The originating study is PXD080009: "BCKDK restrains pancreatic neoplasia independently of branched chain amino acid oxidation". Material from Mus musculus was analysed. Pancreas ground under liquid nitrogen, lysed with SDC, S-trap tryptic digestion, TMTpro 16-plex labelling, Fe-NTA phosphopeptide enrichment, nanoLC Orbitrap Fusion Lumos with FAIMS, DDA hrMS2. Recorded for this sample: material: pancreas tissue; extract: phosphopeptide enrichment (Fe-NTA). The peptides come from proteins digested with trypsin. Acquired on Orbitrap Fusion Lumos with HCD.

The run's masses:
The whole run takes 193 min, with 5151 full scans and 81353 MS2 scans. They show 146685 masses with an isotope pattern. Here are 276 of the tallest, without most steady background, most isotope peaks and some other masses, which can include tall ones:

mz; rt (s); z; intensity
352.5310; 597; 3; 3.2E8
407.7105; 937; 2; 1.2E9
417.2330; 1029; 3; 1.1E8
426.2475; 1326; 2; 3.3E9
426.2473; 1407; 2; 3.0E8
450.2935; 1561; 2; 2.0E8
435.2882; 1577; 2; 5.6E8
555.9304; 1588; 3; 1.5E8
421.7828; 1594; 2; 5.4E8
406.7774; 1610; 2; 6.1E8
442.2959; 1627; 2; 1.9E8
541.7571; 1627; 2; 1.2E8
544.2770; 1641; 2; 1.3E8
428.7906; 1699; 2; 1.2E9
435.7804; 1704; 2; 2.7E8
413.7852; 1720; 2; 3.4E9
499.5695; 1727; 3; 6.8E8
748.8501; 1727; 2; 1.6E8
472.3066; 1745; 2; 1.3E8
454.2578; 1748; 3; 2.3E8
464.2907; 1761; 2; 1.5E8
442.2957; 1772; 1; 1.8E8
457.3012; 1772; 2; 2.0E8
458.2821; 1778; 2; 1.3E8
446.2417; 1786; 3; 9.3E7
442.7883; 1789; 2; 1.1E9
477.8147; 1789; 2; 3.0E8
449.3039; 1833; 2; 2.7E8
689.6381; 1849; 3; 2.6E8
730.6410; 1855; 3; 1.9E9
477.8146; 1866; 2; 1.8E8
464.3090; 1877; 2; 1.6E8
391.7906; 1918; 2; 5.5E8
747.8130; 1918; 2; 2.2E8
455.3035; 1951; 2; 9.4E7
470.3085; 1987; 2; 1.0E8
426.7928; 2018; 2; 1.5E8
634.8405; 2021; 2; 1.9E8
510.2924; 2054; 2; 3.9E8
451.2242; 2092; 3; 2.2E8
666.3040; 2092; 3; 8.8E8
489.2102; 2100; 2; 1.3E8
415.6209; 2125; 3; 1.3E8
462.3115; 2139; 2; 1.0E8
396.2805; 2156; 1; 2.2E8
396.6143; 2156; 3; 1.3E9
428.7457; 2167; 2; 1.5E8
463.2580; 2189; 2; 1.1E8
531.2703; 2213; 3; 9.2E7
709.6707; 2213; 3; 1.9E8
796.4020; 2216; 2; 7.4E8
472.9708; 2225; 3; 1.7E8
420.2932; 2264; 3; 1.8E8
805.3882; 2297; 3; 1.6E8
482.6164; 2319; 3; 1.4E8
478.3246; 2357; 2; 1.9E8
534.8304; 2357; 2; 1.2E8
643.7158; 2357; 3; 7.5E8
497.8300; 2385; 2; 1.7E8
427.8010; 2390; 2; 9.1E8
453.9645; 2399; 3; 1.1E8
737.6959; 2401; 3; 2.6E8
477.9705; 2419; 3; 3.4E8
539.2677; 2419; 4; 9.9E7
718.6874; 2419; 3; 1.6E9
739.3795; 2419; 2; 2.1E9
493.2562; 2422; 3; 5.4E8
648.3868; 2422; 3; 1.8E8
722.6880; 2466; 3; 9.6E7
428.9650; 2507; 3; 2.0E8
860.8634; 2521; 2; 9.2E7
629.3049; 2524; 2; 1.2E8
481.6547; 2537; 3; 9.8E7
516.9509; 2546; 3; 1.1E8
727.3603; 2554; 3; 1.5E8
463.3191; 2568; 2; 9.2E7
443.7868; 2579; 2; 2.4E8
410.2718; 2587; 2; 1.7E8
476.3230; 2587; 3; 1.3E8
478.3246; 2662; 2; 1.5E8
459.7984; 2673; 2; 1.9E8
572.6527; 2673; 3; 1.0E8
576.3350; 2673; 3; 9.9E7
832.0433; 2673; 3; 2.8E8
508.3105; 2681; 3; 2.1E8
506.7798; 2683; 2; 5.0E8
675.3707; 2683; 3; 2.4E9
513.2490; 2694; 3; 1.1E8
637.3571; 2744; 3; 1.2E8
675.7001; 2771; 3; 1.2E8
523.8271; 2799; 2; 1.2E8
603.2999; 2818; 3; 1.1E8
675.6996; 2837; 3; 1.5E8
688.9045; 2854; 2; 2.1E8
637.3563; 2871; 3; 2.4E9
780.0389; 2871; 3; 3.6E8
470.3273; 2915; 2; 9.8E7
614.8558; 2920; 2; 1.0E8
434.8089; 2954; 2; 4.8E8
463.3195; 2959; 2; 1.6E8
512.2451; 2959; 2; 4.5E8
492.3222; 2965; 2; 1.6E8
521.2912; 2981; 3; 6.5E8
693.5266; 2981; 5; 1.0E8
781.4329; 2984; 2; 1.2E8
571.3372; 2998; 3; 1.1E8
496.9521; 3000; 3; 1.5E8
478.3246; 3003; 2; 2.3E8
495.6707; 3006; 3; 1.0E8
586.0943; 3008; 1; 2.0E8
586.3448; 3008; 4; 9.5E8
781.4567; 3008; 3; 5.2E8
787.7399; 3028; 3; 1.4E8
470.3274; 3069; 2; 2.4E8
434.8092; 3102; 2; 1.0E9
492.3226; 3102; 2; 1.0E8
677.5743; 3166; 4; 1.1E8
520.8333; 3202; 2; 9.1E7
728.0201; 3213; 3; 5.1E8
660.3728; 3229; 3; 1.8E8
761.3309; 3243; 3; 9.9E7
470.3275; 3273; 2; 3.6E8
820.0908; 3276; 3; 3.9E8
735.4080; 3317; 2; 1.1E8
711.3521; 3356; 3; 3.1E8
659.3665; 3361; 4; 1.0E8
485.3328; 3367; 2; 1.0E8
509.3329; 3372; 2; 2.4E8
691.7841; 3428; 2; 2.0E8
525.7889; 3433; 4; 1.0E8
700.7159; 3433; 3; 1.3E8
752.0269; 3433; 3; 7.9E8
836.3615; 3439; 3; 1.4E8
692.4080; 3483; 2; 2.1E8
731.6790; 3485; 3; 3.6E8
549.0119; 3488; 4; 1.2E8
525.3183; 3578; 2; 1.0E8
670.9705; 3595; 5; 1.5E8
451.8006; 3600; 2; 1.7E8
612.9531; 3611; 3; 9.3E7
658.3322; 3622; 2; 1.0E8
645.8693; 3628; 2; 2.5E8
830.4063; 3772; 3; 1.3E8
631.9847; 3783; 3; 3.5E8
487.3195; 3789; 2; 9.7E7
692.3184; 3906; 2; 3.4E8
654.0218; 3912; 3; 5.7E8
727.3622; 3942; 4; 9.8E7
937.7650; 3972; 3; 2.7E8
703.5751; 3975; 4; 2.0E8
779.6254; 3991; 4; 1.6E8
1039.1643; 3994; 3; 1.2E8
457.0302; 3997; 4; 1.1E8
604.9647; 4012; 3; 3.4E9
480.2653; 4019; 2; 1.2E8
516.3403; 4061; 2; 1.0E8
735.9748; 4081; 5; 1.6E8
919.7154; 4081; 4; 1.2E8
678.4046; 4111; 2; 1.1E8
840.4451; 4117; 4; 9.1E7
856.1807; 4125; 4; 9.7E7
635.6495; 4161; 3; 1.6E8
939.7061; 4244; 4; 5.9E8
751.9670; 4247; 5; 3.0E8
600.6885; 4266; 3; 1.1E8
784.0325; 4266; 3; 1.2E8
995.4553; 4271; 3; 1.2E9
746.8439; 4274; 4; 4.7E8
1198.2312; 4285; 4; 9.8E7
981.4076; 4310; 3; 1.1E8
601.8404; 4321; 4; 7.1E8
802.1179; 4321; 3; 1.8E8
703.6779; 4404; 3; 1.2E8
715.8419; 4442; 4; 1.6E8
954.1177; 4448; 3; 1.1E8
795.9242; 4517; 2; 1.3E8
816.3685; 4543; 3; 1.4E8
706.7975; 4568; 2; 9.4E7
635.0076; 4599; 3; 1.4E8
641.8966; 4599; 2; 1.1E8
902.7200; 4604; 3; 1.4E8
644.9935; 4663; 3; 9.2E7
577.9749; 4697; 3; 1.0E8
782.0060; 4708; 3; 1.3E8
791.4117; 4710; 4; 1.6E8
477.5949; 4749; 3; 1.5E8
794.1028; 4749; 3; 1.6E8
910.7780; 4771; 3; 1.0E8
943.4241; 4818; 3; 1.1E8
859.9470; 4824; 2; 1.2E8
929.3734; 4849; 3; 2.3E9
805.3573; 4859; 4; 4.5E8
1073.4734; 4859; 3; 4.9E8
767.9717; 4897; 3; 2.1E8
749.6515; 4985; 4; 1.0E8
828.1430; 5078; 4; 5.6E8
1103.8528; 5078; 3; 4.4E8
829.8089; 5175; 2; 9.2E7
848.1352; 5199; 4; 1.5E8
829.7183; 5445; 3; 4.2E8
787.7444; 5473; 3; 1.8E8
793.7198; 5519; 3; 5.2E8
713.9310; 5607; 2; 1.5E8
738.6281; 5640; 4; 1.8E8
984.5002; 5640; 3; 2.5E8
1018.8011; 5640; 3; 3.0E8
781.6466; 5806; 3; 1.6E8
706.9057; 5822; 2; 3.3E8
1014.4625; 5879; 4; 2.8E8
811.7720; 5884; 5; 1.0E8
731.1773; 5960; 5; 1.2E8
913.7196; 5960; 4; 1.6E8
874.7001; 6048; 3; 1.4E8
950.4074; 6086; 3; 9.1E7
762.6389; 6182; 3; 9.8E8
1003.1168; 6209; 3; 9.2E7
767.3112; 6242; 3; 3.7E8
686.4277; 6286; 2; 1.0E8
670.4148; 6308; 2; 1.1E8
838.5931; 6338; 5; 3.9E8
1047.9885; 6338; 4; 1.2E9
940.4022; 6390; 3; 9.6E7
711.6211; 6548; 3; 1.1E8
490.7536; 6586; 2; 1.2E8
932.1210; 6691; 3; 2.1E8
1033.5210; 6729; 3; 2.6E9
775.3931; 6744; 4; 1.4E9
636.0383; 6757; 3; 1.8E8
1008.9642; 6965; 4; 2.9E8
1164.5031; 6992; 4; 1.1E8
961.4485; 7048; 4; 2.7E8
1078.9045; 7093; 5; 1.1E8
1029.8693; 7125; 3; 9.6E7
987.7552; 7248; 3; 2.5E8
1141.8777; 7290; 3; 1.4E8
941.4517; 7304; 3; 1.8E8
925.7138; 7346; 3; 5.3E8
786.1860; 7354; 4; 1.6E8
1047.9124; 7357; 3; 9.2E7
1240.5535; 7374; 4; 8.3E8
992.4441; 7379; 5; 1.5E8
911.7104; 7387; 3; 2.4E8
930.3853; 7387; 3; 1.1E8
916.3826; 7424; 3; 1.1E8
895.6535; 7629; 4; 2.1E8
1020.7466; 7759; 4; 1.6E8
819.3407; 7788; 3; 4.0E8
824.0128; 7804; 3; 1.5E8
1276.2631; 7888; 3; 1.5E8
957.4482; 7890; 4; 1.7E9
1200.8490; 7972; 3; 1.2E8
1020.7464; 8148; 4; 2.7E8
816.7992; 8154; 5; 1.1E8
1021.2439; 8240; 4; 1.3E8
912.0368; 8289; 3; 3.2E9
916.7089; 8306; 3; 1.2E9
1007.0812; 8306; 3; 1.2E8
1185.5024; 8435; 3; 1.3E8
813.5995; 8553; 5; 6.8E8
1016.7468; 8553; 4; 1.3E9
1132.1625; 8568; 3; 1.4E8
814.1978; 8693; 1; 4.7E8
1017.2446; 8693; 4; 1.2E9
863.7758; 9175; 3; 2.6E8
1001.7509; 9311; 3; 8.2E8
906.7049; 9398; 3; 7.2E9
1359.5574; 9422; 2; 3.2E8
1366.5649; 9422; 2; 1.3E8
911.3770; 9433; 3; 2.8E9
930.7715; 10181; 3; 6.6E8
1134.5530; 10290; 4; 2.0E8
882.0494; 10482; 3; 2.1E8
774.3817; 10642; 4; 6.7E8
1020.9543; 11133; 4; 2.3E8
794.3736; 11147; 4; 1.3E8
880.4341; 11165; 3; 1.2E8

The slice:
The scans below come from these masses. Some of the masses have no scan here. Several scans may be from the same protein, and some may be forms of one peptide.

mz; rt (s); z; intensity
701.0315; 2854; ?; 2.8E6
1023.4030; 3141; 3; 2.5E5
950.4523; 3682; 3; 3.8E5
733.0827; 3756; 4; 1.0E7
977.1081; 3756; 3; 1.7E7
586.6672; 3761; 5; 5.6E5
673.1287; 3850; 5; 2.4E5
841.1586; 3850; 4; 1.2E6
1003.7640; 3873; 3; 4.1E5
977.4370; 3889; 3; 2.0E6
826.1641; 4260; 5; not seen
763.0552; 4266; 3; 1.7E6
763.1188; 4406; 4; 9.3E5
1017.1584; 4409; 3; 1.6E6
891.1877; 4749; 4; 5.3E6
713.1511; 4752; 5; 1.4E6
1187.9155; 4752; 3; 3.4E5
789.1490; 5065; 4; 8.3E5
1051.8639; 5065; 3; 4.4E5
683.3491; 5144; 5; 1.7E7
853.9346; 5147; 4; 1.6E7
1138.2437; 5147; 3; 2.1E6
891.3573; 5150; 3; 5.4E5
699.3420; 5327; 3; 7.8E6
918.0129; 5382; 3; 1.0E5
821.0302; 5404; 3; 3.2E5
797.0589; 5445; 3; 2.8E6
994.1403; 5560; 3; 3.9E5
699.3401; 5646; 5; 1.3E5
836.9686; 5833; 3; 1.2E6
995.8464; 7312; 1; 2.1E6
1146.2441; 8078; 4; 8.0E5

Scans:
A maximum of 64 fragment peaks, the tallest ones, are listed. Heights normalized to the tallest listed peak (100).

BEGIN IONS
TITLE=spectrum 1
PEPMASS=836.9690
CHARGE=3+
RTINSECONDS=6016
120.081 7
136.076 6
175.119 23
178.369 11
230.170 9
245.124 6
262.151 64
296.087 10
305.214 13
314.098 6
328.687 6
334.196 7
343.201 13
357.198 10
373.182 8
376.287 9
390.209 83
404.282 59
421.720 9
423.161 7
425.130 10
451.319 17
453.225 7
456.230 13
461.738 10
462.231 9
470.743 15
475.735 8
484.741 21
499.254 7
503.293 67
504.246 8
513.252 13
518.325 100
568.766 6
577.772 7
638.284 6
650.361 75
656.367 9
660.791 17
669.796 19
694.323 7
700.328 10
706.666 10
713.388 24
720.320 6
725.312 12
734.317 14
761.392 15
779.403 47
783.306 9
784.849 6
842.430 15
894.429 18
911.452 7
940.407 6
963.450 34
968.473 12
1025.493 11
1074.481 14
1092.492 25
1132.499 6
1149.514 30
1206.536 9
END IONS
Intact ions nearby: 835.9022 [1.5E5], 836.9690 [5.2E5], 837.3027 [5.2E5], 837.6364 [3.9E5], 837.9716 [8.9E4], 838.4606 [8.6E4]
What it could be: {"(+304.21)-VNS(+79.97)S(+79.97)GES(+79.97)GGES(+79.97)DEFLQSR": "95%"}
Identified fragments:
immonium F: 120.081
y1: 175.119
y2-NH3: 245.124
y2: 262.151
whole tag: 305.214
y3-NH3: 373.182
a1: 376.287
y3: 390.209
b1: 404.282
y4: 503.293
b2: 518.325
y5: 650.361
y6-H2O: 761.392
y6: 779.403
y7: 894.429
b6-H3PO4: 940.407
y8-H3PO4: 963.450
y9-H3PO4: 1092.492
y10-H3PO4: 1149.514
y11-H3PO4: 1206.536

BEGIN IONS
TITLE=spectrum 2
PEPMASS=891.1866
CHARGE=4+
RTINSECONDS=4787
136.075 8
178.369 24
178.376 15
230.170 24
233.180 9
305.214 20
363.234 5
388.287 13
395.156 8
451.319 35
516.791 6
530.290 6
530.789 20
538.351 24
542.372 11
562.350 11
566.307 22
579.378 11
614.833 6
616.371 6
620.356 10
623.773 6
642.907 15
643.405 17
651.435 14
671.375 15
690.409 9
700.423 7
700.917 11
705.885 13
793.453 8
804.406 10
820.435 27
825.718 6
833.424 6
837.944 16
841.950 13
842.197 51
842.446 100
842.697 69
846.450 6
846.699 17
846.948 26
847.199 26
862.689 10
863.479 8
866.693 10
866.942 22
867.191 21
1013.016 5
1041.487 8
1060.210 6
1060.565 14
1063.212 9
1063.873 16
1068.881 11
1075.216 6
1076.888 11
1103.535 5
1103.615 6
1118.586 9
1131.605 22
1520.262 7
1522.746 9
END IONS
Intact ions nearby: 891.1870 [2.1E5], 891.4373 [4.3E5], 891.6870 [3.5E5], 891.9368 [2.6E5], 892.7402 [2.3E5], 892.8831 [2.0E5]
What it could be: {"(+304.21)-TARPNSEAPLS(+79.97)GS(+79.97)EDADDSNK(+304.21)LSK(+304.21)": "98%"}
Identified fragments:
whole tag: 305.214
y1: 451.319
b7 2+: 530.789
y2: 538.351
y4 2+: 542.372
b8 2+: 566.307
b9 2+: 614.833
b3-NH3: 616.371
y6 2+: 642.907
y6 2+ isotope: 643.405
y3: 651.435
b10 2+: 671.375
y7 2+: 700.423
b11-H3PO4 2+: 705.885
y9 2+: 793.453
parent-H3PO4 4+: 866.693
parent-H3PO4 4+ isotope: 866.942
parent-H3PO4 4+ 2nd isotope: 867.191
b7: 1060.565
a8: 1103.615
b8: 1131.605

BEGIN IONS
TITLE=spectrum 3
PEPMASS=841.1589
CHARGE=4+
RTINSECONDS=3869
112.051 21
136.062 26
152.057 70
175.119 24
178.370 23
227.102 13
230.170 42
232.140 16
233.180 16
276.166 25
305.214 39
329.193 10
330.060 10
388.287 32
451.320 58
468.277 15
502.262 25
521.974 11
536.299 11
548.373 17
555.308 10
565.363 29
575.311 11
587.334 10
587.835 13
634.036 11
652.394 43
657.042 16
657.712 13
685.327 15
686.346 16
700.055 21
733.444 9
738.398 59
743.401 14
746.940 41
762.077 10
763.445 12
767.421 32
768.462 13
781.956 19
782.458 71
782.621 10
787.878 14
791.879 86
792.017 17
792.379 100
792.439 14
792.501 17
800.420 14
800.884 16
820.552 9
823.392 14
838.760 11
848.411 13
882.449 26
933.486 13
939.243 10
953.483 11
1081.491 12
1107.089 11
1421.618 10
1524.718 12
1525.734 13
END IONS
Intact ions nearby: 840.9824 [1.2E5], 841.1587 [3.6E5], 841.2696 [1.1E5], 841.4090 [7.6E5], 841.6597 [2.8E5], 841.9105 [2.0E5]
What it could be: {"(+304.21)-K(+304.21)TARPNSEAPLS(+79.97)GS(+79.97)EDADDSNK(+304.21)": "90%"}
Identified fragments:
whole tag: 305.214
int. TAR: 329.193
y1: 451.320
b9 3+: 521.974
y2: 565.363
y3: 652.394
b8 2+: 746.940
y4: 767.421
b9 2+: 782.458
b2-H2O: 820.552
y5: 882.449
y6: 953.483

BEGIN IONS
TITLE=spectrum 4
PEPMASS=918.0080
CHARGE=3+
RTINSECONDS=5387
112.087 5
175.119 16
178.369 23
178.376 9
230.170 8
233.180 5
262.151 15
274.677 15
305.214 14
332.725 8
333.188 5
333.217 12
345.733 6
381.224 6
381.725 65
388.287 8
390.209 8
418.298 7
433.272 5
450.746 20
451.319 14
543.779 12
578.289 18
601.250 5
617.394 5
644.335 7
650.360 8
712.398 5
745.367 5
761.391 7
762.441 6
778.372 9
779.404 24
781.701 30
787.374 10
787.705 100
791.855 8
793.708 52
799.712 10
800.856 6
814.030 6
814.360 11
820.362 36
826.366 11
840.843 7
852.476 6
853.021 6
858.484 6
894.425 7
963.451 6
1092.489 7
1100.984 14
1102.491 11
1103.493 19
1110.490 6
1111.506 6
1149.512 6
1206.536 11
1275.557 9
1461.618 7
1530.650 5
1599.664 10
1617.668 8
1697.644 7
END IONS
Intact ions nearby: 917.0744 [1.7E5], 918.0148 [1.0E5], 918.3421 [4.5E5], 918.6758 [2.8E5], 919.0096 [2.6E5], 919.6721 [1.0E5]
Against scan 1, this peptide measures about 243.12 Da heavier. The peaks in common include scan 1's y1, y2, y3, y5, y6 and y7.
What it could be: {"(+304.21)-SRVNS(+79.97)S(+79.97)GES(+79.97)GGES(+79.97)DEFLQSR": "75%"}
Identified fragments:
immonium R-NH3: 112.087
y1: 175.119
y2: 262.151
b2 2+: 274.677
whole tag: 305.214
y3: 390.209
y5: 650.360
y6-H2O: 761.391
y6: 779.404
y7: 894.425
y8-H3PO4: 963.451
y9-H3PO4: 1092.489
y10-H3PO4: 1149.512
y11-H3PO4: 1206.536

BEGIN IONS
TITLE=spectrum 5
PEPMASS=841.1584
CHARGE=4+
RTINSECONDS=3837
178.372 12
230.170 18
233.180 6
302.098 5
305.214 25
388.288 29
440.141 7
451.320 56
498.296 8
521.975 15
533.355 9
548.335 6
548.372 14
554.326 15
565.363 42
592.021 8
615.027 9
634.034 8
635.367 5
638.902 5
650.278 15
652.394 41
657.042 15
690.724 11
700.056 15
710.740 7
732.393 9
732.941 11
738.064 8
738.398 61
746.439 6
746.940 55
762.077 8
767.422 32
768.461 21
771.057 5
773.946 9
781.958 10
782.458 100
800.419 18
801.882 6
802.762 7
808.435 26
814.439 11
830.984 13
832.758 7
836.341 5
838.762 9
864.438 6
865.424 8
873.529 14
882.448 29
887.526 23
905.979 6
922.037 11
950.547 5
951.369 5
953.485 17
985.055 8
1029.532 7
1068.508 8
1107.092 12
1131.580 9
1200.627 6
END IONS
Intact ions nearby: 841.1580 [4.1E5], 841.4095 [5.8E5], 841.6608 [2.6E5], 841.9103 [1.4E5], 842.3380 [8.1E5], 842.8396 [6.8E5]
Same precursor as scan 3. Recurring here: scan 3's b9 2+, b9 3+, y1, y2, y3, y4, y5 and y6.
What it could be: {"(+304.21)-K(+304.21)TARPNSEAPLS(+79.97)GS(+79.97)EDADDSNK(+304.21)": "99%"}
Identified fragments:
int. DAD: 302.098
whole tag: 305.214
y1: 451.320
b8 3+: 498.296
b9 3+: 521.975
b4 2+: 533.355
y2-NH3: 548.335
b10 3+: 554.326
y2: 565.363
b11 3+: 592.021
y3-NH3: 635.367
b6 2+: 638.902
y3: 652.394
b8 2+: 746.940
y4: 767.422
b9-NH3 2+: 773.946
b9 2+: 782.458
b10 2+: 830.984
y5-H2O: 864.438
y5-NH3: 865.424
y5: 882.448
b11 2+: 887.526
b12-H3PO4 2+: 922.037
b13-H3PO4 2+: 950.547
y6: 953.485
y7: 1068.508

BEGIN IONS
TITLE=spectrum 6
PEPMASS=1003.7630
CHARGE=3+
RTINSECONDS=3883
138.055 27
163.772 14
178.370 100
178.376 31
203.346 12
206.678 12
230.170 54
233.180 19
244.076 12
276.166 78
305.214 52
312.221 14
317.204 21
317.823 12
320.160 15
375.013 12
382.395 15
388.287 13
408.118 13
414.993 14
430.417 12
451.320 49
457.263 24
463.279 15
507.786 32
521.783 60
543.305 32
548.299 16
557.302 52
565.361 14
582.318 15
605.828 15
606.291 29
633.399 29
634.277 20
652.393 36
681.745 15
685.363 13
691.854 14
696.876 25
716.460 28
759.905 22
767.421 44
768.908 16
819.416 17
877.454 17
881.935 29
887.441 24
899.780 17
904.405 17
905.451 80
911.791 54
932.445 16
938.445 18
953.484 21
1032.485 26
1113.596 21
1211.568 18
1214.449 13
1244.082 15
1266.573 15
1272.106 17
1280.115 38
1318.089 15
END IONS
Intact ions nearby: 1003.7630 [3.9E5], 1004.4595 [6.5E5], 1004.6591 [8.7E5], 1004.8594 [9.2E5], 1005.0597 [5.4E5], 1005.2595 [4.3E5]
Against scan 5, this peptide measures about 352.34 Da lighter. Recurring here: that scan's y1, y2, y3, y4 and y6. Shifted by that mass, divided by the ion's charge: scan 5's b9 2+ to 606.291 (b8 2+ here).
What it could be: {"(+304.21)-TARPNS(+79.97)EAPLS(+79.97)GS(+79.97)EDADDSNK(+304.21)": "98%"}
Identified fragments:
whole tag: 305.214
b3 2+: 317.204
y1: 451.320
b6-H3PO4 2+: 457.263
b7-H3PO4 2+: 521.783
b8-H3PO4 2+: 557.302
y2: 565.361
b9-H3PO4 2+: 605.828
b8 2+: 606.291
b3: 633.399
y3: 652.393
y4: 767.421
y6: 953.484
b8-H3PO4: 1113.596
b8: 1211.568
b19-NH3 2+: 1214.449
y9-H3PO4: 1266.573

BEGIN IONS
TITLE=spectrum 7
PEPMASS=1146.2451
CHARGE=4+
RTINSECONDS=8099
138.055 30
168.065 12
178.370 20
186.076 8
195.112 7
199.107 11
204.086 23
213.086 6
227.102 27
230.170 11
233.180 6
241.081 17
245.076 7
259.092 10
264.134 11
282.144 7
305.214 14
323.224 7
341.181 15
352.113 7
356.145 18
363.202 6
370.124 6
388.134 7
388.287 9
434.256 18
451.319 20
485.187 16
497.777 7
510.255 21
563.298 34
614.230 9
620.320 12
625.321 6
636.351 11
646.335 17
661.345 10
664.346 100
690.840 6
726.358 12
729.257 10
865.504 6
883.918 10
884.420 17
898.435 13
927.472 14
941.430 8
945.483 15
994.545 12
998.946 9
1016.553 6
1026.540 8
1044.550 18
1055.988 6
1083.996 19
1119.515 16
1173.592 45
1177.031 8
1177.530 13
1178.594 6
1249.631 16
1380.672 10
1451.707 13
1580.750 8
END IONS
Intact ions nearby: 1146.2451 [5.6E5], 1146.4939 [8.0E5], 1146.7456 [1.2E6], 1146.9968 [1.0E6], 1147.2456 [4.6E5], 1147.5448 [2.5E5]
What it could be: {"(+304.21)-EETPPSVEPEEEEDTEDAGLDDWEAMAS(+79.97)DEEREK(+304.21)": "99%"}
Identified fragments:
int. PP: 195.112
int. TP: 199.107
int. EP: 227.102
int. EE-H2O: 241.081
int. ED: 245.076
int. EE: 259.092
int. PPS-H2O: 264.134
int. PPS: 282.144
whole tag: 305.214
int. EPE: 356.145
int. EEE-H2O: 370.124
int. EEE: 388.134
b1: 434.256
y1: 451.319
int. EPEE: 485.187
y5 2+: 497.777
int. PPSVE: 510.255
b2: 563.298
int. PEEEE: 614.230
y8-H3PO4 2+: 625.321
a3: 636.351
b3-H2O: 646.335
b3: 664.346
y9-H3PO4 2+: 690.840
y10-H3PO4 2+: 726.358
int. PEEEED: 729.257
y4: 865.504
y12-H3PO4 2+: 883.918
y12-H3PO4 2+ isotope: 884.420
b6-H2O: 927.472
y13-H3PO4 2+: 941.430
b6: 945.483
y5: 994.545
y14-H3PO4 2+: 998.946
a7: 1016.553
b7-H2O: 1026.540
b7: 1044.550
y16-H3PO4 2+: 1083.996
y17-H3PO4 2+: 1119.515
b8: 1173.592
y18-H3PO4 2+: 1177.031
y18-H3PO4 2+ isotope: 1177.530
y7-H3PO4: 1178.594
y8-H3PO4: 1249.631
y9-H3PO4: 1380.672
y10-H3PO4: 1451.707
y11-H3PO4: 1580.750

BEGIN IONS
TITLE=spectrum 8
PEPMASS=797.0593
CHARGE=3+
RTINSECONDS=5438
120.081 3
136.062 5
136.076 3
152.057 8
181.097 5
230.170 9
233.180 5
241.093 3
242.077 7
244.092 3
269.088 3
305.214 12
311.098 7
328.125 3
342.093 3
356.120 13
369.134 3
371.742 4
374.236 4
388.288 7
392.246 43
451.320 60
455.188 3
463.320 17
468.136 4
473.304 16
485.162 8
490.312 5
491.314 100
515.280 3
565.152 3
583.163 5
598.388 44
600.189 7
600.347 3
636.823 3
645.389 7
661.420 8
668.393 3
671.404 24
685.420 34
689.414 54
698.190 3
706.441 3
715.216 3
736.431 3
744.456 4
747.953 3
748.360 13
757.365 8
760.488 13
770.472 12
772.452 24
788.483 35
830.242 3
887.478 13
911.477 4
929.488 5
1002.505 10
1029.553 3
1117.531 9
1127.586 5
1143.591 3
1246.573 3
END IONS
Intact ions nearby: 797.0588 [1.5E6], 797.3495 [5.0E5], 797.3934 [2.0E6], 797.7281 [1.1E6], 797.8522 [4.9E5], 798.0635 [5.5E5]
What it could be: unidentified

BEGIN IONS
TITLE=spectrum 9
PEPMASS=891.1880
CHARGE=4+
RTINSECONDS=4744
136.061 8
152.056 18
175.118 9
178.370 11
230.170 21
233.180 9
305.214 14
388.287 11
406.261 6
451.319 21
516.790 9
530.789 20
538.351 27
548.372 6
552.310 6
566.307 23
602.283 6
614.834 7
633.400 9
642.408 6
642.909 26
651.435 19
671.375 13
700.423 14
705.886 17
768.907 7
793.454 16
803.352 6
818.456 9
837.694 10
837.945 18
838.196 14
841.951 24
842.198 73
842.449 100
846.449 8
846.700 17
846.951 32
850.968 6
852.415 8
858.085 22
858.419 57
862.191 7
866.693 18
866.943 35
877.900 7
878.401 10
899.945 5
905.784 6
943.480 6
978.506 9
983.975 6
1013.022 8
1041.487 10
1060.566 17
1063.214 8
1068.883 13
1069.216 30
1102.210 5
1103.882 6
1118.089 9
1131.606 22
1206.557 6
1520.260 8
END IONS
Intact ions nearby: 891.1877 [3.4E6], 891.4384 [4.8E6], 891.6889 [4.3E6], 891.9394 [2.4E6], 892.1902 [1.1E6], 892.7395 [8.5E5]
Same precursor as scan 2. Shared peaks include that scan's b9 2+, b10 2+, y1, y2, y3, y6 2+, y7 2+ and y9 2+.
What it could be: {"(+304.21)-TARPNSEAPLS(+79.97)GS(+79.97)EDADDSNK(+304.21)LSK(+304.21)": "98%"}
Identified fragments:
whole tag: 305.214
b1: 406.261
y1: 451.319
b7 2+: 530.789
y2: 538.351
b8 2+: 566.307
b9 2+: 614.834
b3: 633.400
y6 2+: 642.909
y3: 651.435
b10 2+: 671.375
y7 2+: 700.423
b11-H3PO4 2+: 705.886
y9 2+: 793.454
y10-NH3 2+: 842.449
y10 2+: 850.968
parent-H3PO4 4+: 866.693
parent-H3PO4 4+ isotope: 866.943
y13-H3PO4 2+: 978.506
b7: 1060.566
b8: 1131.606

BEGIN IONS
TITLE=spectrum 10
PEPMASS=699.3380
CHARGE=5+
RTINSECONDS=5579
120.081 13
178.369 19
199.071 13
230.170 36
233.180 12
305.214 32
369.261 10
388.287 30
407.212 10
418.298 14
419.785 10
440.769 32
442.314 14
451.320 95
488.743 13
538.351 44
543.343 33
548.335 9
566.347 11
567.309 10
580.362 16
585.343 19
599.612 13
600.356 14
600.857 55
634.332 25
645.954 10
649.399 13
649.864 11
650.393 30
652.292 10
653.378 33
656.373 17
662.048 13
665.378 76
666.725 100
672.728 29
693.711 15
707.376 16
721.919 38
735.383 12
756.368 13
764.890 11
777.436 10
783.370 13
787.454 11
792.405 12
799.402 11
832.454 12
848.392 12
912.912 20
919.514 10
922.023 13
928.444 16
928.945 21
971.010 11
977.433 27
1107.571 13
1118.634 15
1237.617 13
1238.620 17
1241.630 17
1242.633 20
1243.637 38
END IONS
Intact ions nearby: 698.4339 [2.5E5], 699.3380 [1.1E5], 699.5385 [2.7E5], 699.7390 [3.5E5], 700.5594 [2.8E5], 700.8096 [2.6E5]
What it could be: {"(+304.21)-K(+304.21)TS(+79.97)FDENDS(+79.97)EELEDK(+304.21)DSK(+304.21)": "95%"}
Identified fragments:
immonium F: 120.081
whole tag: 305.214
b1 2+: 369.261
b2 2+: 419.785
y1: 451.320
y2: 538.351
y4 2+: 543.343
b5-H3PO4 2+: 585.343
y5 2+: 600.857
b5 2+: 634.332
b6-H3PO4 2+: 649.864
y3: 653.378
y6-H2O 2+: 656.373
y6 2+: 665.378
y7 2+: 721.919
y8-H2O 2+: 777.436
int. EDK(+304.21)D: 792.405

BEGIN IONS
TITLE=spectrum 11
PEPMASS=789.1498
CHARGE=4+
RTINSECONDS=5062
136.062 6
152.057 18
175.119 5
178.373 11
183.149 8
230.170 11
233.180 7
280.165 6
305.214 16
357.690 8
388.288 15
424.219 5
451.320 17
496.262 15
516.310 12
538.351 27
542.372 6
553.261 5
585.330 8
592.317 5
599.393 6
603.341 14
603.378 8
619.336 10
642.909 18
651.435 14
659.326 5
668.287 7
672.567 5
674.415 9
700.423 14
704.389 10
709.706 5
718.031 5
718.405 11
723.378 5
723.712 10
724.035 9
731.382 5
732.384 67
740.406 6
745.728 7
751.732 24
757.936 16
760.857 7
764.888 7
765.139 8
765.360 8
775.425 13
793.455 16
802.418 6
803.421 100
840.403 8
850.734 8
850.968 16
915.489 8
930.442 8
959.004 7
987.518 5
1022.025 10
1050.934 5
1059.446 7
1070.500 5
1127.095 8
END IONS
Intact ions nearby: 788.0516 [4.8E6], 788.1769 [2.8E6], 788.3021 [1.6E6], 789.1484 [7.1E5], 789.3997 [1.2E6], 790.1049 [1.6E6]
Compared with scan 2, the neutral mass is about 408.15 Da lighter. The peaks in common include that scan's y1, y2, y3, y4 2+, y6 2+, y7 2+ and y9 2+.
What it could be: {"(+304.21)-PNSEAPLS(+79.97)GSEDADDSNK(+304.21)LSK(+304.21)": "95%", "(+304.21)-PNSEAPLSGS(+79.97)EDADDSNK(+304.21)LSK(+304.21)": "5%"}
The doubt is over which residue is modified.
Identified fragments (top candidate):
whole tag: 305.214
y1: 451.320
b2: 516.310
y2: 538.351
y4 2+: 542.372
b3-H2O: 585.330
y5 2+: 599.393
b3: 603.341
y6 2+: 642.909
y3: 651.435
y7 2+: 700.423
a4: 704.389
b4: 732.384
y8 2+: 757.936
a5: 775.425
y9 2+: 793.455
b5: 803.421
y10 2+: 850.968
y11 2+: 915.489
y12 2+: 959.004
y13 2+: 987.518
y14-H3PO4 2+: 1022.025
y16-H3PO4 2+: 1127.095

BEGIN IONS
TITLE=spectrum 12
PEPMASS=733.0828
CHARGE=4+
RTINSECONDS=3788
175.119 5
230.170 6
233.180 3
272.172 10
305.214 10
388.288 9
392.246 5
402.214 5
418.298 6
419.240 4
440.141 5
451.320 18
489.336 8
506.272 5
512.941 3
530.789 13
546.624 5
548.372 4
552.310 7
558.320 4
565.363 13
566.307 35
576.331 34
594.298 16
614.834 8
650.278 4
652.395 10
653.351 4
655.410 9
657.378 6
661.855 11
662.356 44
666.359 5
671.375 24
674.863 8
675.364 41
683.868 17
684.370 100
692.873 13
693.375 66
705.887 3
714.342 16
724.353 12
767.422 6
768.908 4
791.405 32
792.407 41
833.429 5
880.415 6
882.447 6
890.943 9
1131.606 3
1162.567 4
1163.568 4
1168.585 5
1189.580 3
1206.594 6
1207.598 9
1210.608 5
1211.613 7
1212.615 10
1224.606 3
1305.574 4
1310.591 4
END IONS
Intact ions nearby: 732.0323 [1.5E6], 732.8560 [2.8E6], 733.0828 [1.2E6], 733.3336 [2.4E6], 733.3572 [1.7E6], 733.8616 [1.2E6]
Relative to scan 6, the neutral mass is about 79.97 Da lighter. The peaks in common include that scan's y1, y2, y3 and y4. Shifted by that mass, divided by the ion's charge: that scan's b8 to 1131.606, b8 2+ to 566.307.
What it could be: {"(+304.21)-TARPNSEAPLS(+79.97)GS(+79.97)EDADDSNK(+304.21)": "99%"}
Identified fragments:
whole tag: 305.214
y1: 451.320
b7 2+: 530.789
y2: 565.363
b8 2+: 566.307
b9 2+: 614.834
y3: 652.395
b10 2+: 671.375
b11-H3PO4 2+: 705.887
y4: 767.422
y5: 882.447
b8: 1131.606

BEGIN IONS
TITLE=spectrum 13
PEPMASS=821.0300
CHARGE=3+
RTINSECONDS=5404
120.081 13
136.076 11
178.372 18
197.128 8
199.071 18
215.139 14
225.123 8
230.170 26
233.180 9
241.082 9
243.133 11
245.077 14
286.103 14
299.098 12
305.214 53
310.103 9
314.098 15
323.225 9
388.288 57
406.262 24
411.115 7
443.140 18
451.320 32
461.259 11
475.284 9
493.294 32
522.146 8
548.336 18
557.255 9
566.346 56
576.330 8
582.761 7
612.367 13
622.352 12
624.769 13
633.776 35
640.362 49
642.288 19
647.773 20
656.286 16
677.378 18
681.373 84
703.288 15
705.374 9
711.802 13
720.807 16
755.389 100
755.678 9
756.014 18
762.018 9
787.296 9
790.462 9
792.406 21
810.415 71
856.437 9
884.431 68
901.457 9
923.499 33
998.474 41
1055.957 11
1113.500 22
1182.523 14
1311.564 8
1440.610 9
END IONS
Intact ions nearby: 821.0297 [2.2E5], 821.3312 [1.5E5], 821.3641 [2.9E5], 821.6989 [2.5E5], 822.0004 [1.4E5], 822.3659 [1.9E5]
What it could be: {"(+304.21)-TSFDENDS(+79.97)EELEDK(+304.21)D": "99%"}
Identified fragments:
immonium F: 120.081
int. EL-CO: 215.139
int. EL-H2O: 225.123
int. EL: 243.133
int. DE: 245.077
whole tag: 305.214
b1: 406.262
b2-H2O: 475.284
b2: 493.294
y2-H2O: 548.336
y2: 566.346
a3: 612.367
b3-H2O: 622.352
b3: 640.362
int. EDK(+304.21): 677.378
y3: 681.373
b4: 755.389
int. LEDK(+304.21): 790.462
y4-H2O: 792.406
y4: 810.415
a5: 856.437
b5: 884.431
y5: 923.499
b6: 998.474
b7: 1113.500
b8-H3PO4: 1182.523
b9-H3PO4: 1311.564
b10-H3PO4: 1440.610

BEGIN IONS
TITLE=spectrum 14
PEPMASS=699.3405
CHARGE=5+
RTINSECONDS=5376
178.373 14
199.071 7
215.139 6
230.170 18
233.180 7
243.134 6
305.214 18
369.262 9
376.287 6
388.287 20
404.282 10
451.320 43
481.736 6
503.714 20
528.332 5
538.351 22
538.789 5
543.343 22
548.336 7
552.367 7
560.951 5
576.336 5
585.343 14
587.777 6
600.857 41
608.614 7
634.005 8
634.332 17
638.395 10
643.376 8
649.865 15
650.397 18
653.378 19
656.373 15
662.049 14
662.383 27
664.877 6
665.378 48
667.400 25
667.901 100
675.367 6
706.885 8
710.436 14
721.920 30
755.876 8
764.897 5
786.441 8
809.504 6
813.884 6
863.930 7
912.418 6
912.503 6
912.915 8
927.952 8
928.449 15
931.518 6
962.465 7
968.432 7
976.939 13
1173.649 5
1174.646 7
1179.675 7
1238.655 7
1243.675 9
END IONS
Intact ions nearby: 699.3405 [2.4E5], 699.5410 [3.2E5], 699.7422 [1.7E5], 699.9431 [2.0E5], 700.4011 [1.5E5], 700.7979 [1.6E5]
The same precursor as scan 10, but 3 min earlier. The peaks in common include that scan's b5 2+, y1, y2, y3, y4 2+, y5 2+, y6 2+ and y7 2+.
What it could be: {"(+304.21)-K(+304.21)TS(+79.97)FDENDS(+79.97)EELEDK(+304.21)DSK(+304.21)": "70%", "(+304.21)-K(+304.21)T(+79.97)SFDENDS(+79.97)EELEDK(+304.21)DSK(+304.21)": "25%"}
The doubt is over which residue is modified.
Identified fragments (top candidate):
whole tag: 305.214
b1 2+: 369.262
y1: 451.320
y2: 538.351
y4 2+: 543.343
b5-H3PO4 2+: 585.343
y5 2+: 600.857
b5 2+: 634.332
b6-H3PO4 2+: 649.865
y3: 653.378
y6-H2O 2+: 656.373
y6 2+: 665.378
b7-H3PO4 2+: 706.885
y7 2+: 721.920
b7 2+: 755.876
y8 2+: 786.441
b10-H3PO4 2+: 912.418
b10-H3PO4 2+ isotope: 912.915
b11-H3PO4 2+: 976.939

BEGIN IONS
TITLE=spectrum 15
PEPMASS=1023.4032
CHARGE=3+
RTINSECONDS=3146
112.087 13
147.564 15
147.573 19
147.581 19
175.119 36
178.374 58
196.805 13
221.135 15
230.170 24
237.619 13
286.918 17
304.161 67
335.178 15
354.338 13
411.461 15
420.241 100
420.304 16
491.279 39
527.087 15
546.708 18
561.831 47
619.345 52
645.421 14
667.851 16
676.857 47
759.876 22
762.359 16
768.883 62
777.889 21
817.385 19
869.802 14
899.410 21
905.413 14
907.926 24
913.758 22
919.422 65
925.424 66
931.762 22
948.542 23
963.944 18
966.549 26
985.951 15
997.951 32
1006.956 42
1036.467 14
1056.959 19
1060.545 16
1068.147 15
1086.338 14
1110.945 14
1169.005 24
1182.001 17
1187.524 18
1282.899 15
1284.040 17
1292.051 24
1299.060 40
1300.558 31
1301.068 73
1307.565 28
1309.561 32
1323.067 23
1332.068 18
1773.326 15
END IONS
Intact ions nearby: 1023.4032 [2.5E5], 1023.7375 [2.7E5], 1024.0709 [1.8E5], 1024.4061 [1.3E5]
What it could be: {"(+304.21)-DASS(+79.97)DS(+79.97)EYDS(+79.97)DDDRTK(+304.21)EER": "50%", "(+304.21)-DAS(+79.97)SDS(+79.97)EYDS(+79.97)DDDRTK(+304.21)EER": "35%"}
The doubt is over which residue is modified.
Identified fragments (top candidate):
immonium R-NH3: 112.087
y1: 175.119
y2: 304.161
b1: 420.241
b2: 491.279
y6 2+: 561.831
y7 2+: 619.345
y8-H2O 2+: 667.851
y8 2+: 676.857
b5-H3PO4: 762.359
y10-H3PO4 2+: 768.883
y12-H3PO4 2+: 907.926
y5-H2O: 948.542
y5: 966.549

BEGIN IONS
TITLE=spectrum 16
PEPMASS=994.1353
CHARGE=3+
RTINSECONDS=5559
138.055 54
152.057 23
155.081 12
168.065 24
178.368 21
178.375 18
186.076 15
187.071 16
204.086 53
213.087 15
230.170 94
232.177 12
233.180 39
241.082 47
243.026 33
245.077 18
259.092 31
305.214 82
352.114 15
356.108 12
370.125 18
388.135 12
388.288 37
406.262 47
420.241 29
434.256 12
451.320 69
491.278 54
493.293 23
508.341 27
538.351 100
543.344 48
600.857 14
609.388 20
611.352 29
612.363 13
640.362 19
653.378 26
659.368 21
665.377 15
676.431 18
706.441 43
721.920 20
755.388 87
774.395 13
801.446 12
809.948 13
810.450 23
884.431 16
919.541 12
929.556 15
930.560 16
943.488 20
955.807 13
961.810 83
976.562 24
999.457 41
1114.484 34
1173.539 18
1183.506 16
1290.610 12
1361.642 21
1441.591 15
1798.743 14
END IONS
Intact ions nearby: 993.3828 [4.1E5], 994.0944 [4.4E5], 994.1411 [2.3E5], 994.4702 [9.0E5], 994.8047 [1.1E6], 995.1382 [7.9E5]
Against scan 10, the neutral mass is about 512.27 Da lighter. Recurring here: that scan's y1, y2, y3, y4 2+, y5 2+, y6 2+ and y7 2+.
What it could be: {"(+304.21)-TSFDENDS(+79.97)EELEDK(+304.21)DSK(+304.21)": "90%"}
Identified fragments:
whole tag: 305.214
b1: 406.262
y1: 451.320
b2: 493.293
y2: 538.351
y4 2+: 543.344
y5 2+: 600.857
a3: 612.363
b3: 640.362
y3: 653.378
y6 2+: 665.377
y7 2+: 721.920
b4: 755.388
b5: 884.431

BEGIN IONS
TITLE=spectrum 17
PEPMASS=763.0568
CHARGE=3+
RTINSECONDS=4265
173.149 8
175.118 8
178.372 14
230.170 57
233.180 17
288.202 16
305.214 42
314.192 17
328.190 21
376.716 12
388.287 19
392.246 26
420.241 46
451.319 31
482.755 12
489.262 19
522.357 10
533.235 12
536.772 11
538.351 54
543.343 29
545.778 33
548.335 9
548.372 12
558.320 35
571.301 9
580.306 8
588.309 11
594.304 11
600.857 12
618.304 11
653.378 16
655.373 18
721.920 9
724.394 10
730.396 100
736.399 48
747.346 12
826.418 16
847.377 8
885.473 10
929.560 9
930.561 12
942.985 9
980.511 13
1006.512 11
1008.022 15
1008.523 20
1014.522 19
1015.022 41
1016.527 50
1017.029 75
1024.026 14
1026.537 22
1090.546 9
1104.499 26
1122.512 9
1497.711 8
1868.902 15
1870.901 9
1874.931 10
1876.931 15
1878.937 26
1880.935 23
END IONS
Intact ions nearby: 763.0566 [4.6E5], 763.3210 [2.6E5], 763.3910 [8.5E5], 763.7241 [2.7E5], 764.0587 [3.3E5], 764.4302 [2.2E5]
Against scan 16, the neutral mass is about 693.24 Da lighter. The peaks in common include that scan's y1, y2, y3, y4 2+, y5 2+ and y7 2+.
What it could be: {"(+304.21)-DS(+79.97)EELEDK(+304.21)DSK(+304.21)": "99%"}
Identified fragments:
whole tag: 305.214
a1: 392.246
b1: 420.241
y1: 451.319
b2-H3PO4: 489.262
y2: 538.351
y4 2+: 543.343
y5 2+: 600.857
b3-H3PO4: 618.304
y3: 653.378
y7 2+: 721.920
parent-H3PO4 3+: 730.396
b4-H3PO4: 747.346
b9-H3PO4 2+: 826.418
y10-H3PO4 2+: 885.473
b7-H3PO4: 1104.499

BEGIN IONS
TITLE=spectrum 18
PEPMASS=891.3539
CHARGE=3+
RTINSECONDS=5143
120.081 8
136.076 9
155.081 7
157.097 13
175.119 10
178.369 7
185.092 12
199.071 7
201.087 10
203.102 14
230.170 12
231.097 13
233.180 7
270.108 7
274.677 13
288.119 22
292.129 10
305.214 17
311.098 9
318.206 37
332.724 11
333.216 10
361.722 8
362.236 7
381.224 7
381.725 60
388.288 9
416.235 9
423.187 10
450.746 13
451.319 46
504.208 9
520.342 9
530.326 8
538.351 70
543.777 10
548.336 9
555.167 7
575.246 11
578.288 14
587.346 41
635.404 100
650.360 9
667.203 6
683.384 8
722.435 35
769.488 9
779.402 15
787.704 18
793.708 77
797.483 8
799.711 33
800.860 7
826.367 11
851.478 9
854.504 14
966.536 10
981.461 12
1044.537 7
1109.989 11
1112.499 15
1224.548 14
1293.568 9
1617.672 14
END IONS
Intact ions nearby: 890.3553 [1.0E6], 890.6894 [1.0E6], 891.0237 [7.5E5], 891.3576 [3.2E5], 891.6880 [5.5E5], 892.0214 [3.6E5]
Against scan 1, the neutral mass is about 163.15 Da heavier. Recurring here: that scan's y1, y5 and y6.
What it could be: {"(+304.21)-SRVNS(+79.97)S(+79.97)GES(+79.97)GGESDEFLQSR": "70%"}
Identified fragments:
immonium F: 120.081
y1: 175.119
b2 2+: 274.677
whole tag: 305.214
y5: 650.360
y6: 779.402
y8: 981.461
y11: 1224.548
y12-H3PO4: 1293.568

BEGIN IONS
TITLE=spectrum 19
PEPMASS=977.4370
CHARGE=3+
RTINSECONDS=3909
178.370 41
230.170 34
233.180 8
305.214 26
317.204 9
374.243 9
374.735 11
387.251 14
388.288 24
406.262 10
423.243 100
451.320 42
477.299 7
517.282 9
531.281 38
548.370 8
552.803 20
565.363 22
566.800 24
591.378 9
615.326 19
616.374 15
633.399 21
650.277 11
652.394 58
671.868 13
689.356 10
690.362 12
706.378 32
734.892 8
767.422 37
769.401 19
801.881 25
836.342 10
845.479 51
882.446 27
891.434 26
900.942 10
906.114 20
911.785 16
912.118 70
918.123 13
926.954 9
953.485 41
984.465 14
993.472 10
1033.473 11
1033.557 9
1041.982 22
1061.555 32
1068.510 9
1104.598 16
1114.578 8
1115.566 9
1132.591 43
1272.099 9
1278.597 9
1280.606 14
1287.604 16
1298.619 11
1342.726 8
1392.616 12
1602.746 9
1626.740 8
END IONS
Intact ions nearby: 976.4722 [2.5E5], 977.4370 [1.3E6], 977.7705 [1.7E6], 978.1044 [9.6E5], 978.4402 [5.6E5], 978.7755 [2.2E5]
Relative to scan 12, the neutral mass is about 0.99 Da heavier. The peaks in common include scan 12's y1 and y2. Moved by the same mass, divided by the ion's charge: that scan's b7 2+ to 531.281, b8 to 1132.591, b8 2+ to 566.800, b9 2+ to 615.326, b10 2+ to 671.868.
What it could be: {"(+304.21)-TARPN(+0.98)SEAPLSGS(+79.97)EDADDS(+79.97)NK(+304.21)": "55%"}
Identified fragments:
whole tag: 305.214
b3 2+: 317.204
b1: 406.262
b5 2+: 423.243
y1: 451.320
b2: 477.299
b7 2+: 531.281
y2: 565.363
b8 2+: 566.800
b9 2+: 615.326
b3-NH3: 616.374
b3: 633.399
b10 2+: 671.868
b11-H2O 2+: 706.378
b12-H2O 2+: 734.892
b5: 845.479
b17-H3PO4 2+: 993.472
a7: 1033.557
b7: 1061.555
a8: 1104.598
b8-H2O: 1114.578
b8-NH3: 1115.566
b8: 1132.591
b10: 1342.726

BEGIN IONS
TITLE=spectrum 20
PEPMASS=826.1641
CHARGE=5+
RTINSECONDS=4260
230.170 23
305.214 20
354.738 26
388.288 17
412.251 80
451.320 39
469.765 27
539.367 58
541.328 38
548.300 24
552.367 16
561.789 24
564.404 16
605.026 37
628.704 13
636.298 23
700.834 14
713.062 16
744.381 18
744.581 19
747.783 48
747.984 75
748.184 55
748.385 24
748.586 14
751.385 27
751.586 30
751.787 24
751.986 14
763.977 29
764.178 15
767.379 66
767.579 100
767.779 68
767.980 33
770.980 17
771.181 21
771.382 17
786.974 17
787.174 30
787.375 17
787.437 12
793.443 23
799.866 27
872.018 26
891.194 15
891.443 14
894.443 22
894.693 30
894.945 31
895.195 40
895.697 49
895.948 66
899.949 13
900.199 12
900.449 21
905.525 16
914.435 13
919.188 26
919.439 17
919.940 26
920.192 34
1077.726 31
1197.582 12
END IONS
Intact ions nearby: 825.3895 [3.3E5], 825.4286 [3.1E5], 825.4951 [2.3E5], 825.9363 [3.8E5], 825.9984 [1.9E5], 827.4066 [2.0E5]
What it could be: {"(+304.21)-AGDTK(+304.21)PS(+79.97)K(+304.21)DAS(+79.97)S(+79.97)DSEYDS(+79.97)DDDRTK(+304.21)": "20%", "(+304.21)-AGDTK(+304.21)PS(+79.97)K(+304.21)DAS(+79.97)SDS(+79.97)EYDS(+79.97)DDDRTK(+304.21)": "20%", "(+304.21)-AGDTK(+304.21)PSK(+304.21)DAS(+79.97)S(+79.97)DS(+79.97)EYDS(+79.97)DDDRTK(+304.21)": "15%", "(+304.21)-AGDTK(+304.21)PS(+79.97)K(+304.21)DASS(+79.97)DS(+79.97)EYDS(+79.97)DDDRTK(+304.21)": "15%"}
The doubt is over which residue is modified.
Identified fragments (top candidate):
whole tag: 305.214
y3 2+: 354.738
y4 2+: 412.251
y1: 451.320
y5 2+: 469.765
b5 2+: 541.328
b3: 548.300
y2: 552.367
y7-H3PO4 2+: 561.789
y9-H3PO4 2+: 700.834

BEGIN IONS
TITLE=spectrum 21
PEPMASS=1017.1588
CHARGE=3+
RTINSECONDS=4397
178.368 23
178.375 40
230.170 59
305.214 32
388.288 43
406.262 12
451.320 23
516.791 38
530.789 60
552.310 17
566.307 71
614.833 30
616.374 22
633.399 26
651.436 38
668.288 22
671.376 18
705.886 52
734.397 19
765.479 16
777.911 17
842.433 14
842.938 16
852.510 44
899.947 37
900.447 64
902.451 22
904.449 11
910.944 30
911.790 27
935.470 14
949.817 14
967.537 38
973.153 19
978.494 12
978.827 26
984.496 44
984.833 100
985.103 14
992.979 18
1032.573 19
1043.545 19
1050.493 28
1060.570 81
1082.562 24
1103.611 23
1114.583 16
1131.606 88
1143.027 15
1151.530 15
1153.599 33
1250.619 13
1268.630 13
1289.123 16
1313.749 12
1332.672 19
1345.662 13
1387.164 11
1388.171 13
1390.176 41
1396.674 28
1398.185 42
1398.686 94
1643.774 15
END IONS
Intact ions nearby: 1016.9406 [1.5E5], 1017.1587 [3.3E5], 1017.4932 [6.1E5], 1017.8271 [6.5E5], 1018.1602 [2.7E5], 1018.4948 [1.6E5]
Compared with scan 12, the neutral mass is about 120.15 Da heavier. The peaks in common include scan 12's b7 2+, b8, b8 2+, b9 2+ and b10 2+.
What it could be: {"(+304.21)-TARPNSEAPLS(+79.97)GSEDADDSNK(+304.21)LS": "98%"}
Identified fragments:
whole tag: 305.214
b1: 406.262
b7 2+: 530.789
b8 2+: 566.307
b9 2+: 614.833
b3-NH3: 616.374
b3: 633.399
y3: 651.436
b10 2+: 671.376
b11-H3PO4 2+: 705.886
b12-H3PO4 2+: 734.397
y4: 765.479
b13-H3PO4 2+: 777.911
b14-H3PO4 2+: 842.433
b14-H3PO4 2+ isotope: 842.938
y5: 852.510
b15-H3PO4 2+: 899.947
b15-H3PO4 2+ isotope: 900.447
y15-H3PO4 2+: 910.944
b16-H3PO4 2+: 935.470
y6: 967.537
parent-H3PO4 3+: 984.496
parent-H3PO4 3+ isotope: 984.833
b17-H3PO4 2+: 992.979
a7: 1032.573
b7-NH3: 1043.545
b18-H3PO4 2+: 1050.493
b7: 1060.570
y7: 1082.562
a8: 1103.611
b8-NH3: 1114.583
b8: 1131.606
y8: 1153.599
y9-H2O: 1250.619
y9: 1268.630

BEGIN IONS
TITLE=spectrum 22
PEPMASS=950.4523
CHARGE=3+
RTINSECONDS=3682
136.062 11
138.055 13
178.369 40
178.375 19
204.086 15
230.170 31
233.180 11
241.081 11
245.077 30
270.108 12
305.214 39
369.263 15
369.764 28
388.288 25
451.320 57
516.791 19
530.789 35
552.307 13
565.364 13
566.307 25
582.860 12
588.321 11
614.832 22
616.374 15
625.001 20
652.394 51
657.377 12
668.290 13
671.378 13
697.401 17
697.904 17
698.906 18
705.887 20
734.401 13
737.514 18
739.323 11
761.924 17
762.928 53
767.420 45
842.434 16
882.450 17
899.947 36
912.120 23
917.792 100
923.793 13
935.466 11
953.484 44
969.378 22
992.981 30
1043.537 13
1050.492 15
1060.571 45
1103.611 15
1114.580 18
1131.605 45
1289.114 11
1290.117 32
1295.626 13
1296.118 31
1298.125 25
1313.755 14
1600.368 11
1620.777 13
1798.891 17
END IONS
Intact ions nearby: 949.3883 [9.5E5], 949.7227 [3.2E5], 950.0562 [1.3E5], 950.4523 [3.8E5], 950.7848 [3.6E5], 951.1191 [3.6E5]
Against scan 12, this peptide measures about 79.97 Da lighter. Shared peaks include scan 12's b8 2+, b9 2+, b10 2+, y1, y2, y3, y4 and y5.
What it could be: {"(+304.21)-TARPNSEAPLS(+79.97)GSEDADDSNK(+304.21)": "98%"}
Identified fragments:
int. ED: 245.077
whole tag: 305.214
y1: 451.320
b7 2+: 530.789
y2: 565.364
b8 2+: 566.307
b9 2+: 614.832
b3-NH3: 616.374
y3: 652.394
b10 2+: 671.378
b11-H3PO4 2+: 705.887
b12-H3PO4 2+: 734.401
y4: 767.420
b14-H3PO4 2+: 842.434
y5: 882.450
b15-H3PO4 2+: 899.947
parent-H3PO4 3+: 917.792
y6-H2O: 935.466
y6: 953.484
b17-H3PO4 2+: 992.981
b7-NH3: 1043.537
y7-H2O: 1050.492
b7: 1060.571
a8: 1103.611
b8-NH3: 1114.580
b8: 1131.605
y13-H3PO4: 1620.777
b15-H3PO4: 1798.891

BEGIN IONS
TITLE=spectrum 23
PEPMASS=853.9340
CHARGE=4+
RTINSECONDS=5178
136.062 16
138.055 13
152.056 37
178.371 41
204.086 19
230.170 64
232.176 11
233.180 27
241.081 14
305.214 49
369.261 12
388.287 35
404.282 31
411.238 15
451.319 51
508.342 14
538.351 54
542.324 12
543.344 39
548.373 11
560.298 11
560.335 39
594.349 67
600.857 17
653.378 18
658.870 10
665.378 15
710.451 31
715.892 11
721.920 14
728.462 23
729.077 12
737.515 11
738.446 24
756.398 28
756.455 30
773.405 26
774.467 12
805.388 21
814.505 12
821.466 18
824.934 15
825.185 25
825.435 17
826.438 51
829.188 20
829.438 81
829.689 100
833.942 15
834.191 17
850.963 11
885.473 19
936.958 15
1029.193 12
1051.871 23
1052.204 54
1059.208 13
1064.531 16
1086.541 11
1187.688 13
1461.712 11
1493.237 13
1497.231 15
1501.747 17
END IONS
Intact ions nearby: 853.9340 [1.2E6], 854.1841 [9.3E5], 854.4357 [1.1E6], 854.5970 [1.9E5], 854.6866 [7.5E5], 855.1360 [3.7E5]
Relative to scan 10, this peptide measures about 79.95 Da lighter. Recurring here: that scan's b1 2+, y1, y2, y3, y4 2+, y5 2+, y6 2+ and y7 2+. Moved by the same mass, divided by the ion's charge: scan 10's b5 2+ to 594.349.
What it could be: {"(+304.21)-K(+304.21)TSFDENDS(+79.97)EELEDK(+304.21)DSK(+304.21)": "99%"}
Identified fragments:
whole tag: 305.214
b1 2+: 369.261
y1: 451.319
y2: 538.351
y4 2+: 543.344
b5 2+: 594.349
y5 2+: 600.857
y3: 653.378
b6 2+: 658.870
y6 2+: 665.378
b7 2+: 715.892
y7 2+: 721.920
b1: 737.515
b8 2+: 773.405
parent-H3PO4 4+: 829.438
parent-H3PO4 4+ isotope: 829.689
y9 2+: 850.963
y10-H3PO4 2+: 885.473
b11-H3PO4 2+: 936.958
y13-H3PO4 2+: 1064.531
b5: 1187.688

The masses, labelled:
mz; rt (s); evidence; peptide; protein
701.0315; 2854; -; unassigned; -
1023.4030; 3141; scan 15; (+304.21)-DASS(+79.97)DS(+79.97)EYDS(+79.97)DDDRTK(+304.21)EER (site uncertain); Eif5b
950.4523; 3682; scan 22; (+304.21)-TARPNSEAPLS(+79.97)GSEDADDSNK(+304.21); Eif5b
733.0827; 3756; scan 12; (+304.21)-TARPNSEAPLS(+79.97)GS(+79.97)EDADDSNK(+304.21); Eif5b
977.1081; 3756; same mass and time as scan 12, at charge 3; (+304.21)-TARPNSEAPLS(+79.97)GS(+79.97)EDADDSNK(+304.21); Eif5b
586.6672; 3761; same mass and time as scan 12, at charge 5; (+304.21)-TARPNSEAPLS(+79.97)GS(+79.97)EDADDSNK(+304.21); Eif5b
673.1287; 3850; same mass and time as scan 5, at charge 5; (+304.21)-K(+304.21)TARPNSEAPLS(+79.97)GS(+79.97)EDADDSNK(+304.21); Eif5b
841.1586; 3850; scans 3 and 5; (+304.21)-K(+304.21)TARPNSEAPLS(+79.97)GS(+79.97)EDADDSNK(+304.21); Eif5b
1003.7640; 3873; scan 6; (+304.21)-TARPNS(+79.97)EAPLS(+79.97)GS(+79.97)EDADDSNK(+304.21); Eif5b
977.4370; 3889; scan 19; (+304.21)-TARPN(+0.98)SEAPLSGS(+79.97)EDADDS(+79.97)NK(+304.21) (uncertain); Eif5b, if the peptide is right
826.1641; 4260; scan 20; (+304.21)-AGDTK(+304.21)PS(+79.97)K(+304.21)DAS(+79.97)S(+79.97)DSEYDS(+79.97)DDDRTK(+304.21) (only a guess); Eif5b, if the peptide is right
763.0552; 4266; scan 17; (+304.21)-DS(+79.97)EELEDK(+304.21)DSK(+304.21); Eif5b
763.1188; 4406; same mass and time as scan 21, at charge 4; (+304.21)-TARPNSEAPLS(+79.97)GSEDADDSNK(+304.21)LS; Eif5b
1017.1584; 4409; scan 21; (+304.21)-TARPNSEAPLS(+79.97)GSEDADDSNK(+304.21)LS; Eif5b
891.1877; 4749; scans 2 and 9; (+304.21)-TARPNSEAPLS(+79.97)GS(+79.97)EDADDSNK(+304.21)LSK(+304.21); Eif5b
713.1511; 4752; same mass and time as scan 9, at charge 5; (+304.21)-TARPNSEAPLS(+79.97)GS(+79.97)EDADDSNK(+304.21)LSK(+304.21); Eif5b
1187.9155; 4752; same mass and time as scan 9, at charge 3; (+304.21)-TARPNSEAPLS(+79.97)GS(+79.97)EDADDSNK(+304.21)LSK(+304.21); Eif5b
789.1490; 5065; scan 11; (+304.21)-PNSEAPLS(+79.97)GSEDADDSNK(+304.21)LSK(+304.21) (site uncertain); Eif5b
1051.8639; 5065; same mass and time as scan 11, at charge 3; (+304.21)-PNSEAPLS(+79.97)GSEDADDSNK(+304.21)LSK(+304.21) (site uncertain); Eif5b
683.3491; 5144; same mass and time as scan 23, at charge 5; (+304.21)-K(+304.21)TSFDENDS(+79.97)EELEDK(+304.21)DSK(+304.21); Eif5b
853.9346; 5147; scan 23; (+304.21)-K(+304.21)TSFDENDS(+79.97)EELEDK(+304.21)DSK(+304.21); Eif5b
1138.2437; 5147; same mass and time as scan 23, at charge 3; (+304.21)-K(+304.21)TSFDENDS(+79.97)EELEDK(+304.21)DSK(+304.21); Eif5b
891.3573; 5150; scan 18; (+304.21)-SRVNS(+79.97)S(+79.97)GES(+79.97)GGESDEFLQSR (uncertain); Eif5b, if the peptide is right
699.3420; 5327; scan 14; (+304.21)-K(+304.21)TS(+79.97)FDENDS(+79.97)EELEDK(+304.21)DSK(+304.21) (site uncertain); Eif5b
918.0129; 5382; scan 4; (+304.21)-SRVNS(+79.97)S(+79.97)GES(+79.97)GGES(+79.97)DEFLQSR (uncertain); Eif5b, if the peptide is right
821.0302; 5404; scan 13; (+304.21)-TSFDENDS(+79.97)EELEDK(+304.21)D; Eif5b
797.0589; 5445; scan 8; unassigned; -
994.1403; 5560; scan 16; (+304.21)-TSFDENDS(+79.97)EELEDK(+304.21)DSK(+304.21); Eif5b
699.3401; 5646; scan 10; (+304.21)-K(+304.21)TS(+79.97)FDENDS(+79.97)EELEDK(+304.21)DSK(+304.21); Eif5b
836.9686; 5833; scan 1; (+304.21)-VNS(+79.97)S(+79.97)GES(+79.97)GGES(+79.97)DEFLQSR; Eif5b
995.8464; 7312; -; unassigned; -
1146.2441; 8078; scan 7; (+304.21)-EETPPSVEPEEEEDTEDAGLDDWEAMAS(+79.97)DEEREK(+304.21); Eif5b

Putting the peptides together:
- Scans 1, 2, 3, 5, 6, 7, 9, 10, 11, 12, 13, 14, 15, 16, 17, 21, 22 and 23: 12 peptides of Eukaryotic translation initiation factor 5B (Eif5b, Q05D44). These scans cover residues 106-123, 126-150, 181-198, 483-516 and 582-600 of its 1216 residues. Scans 4, 18, 19 and 20 may belong here too.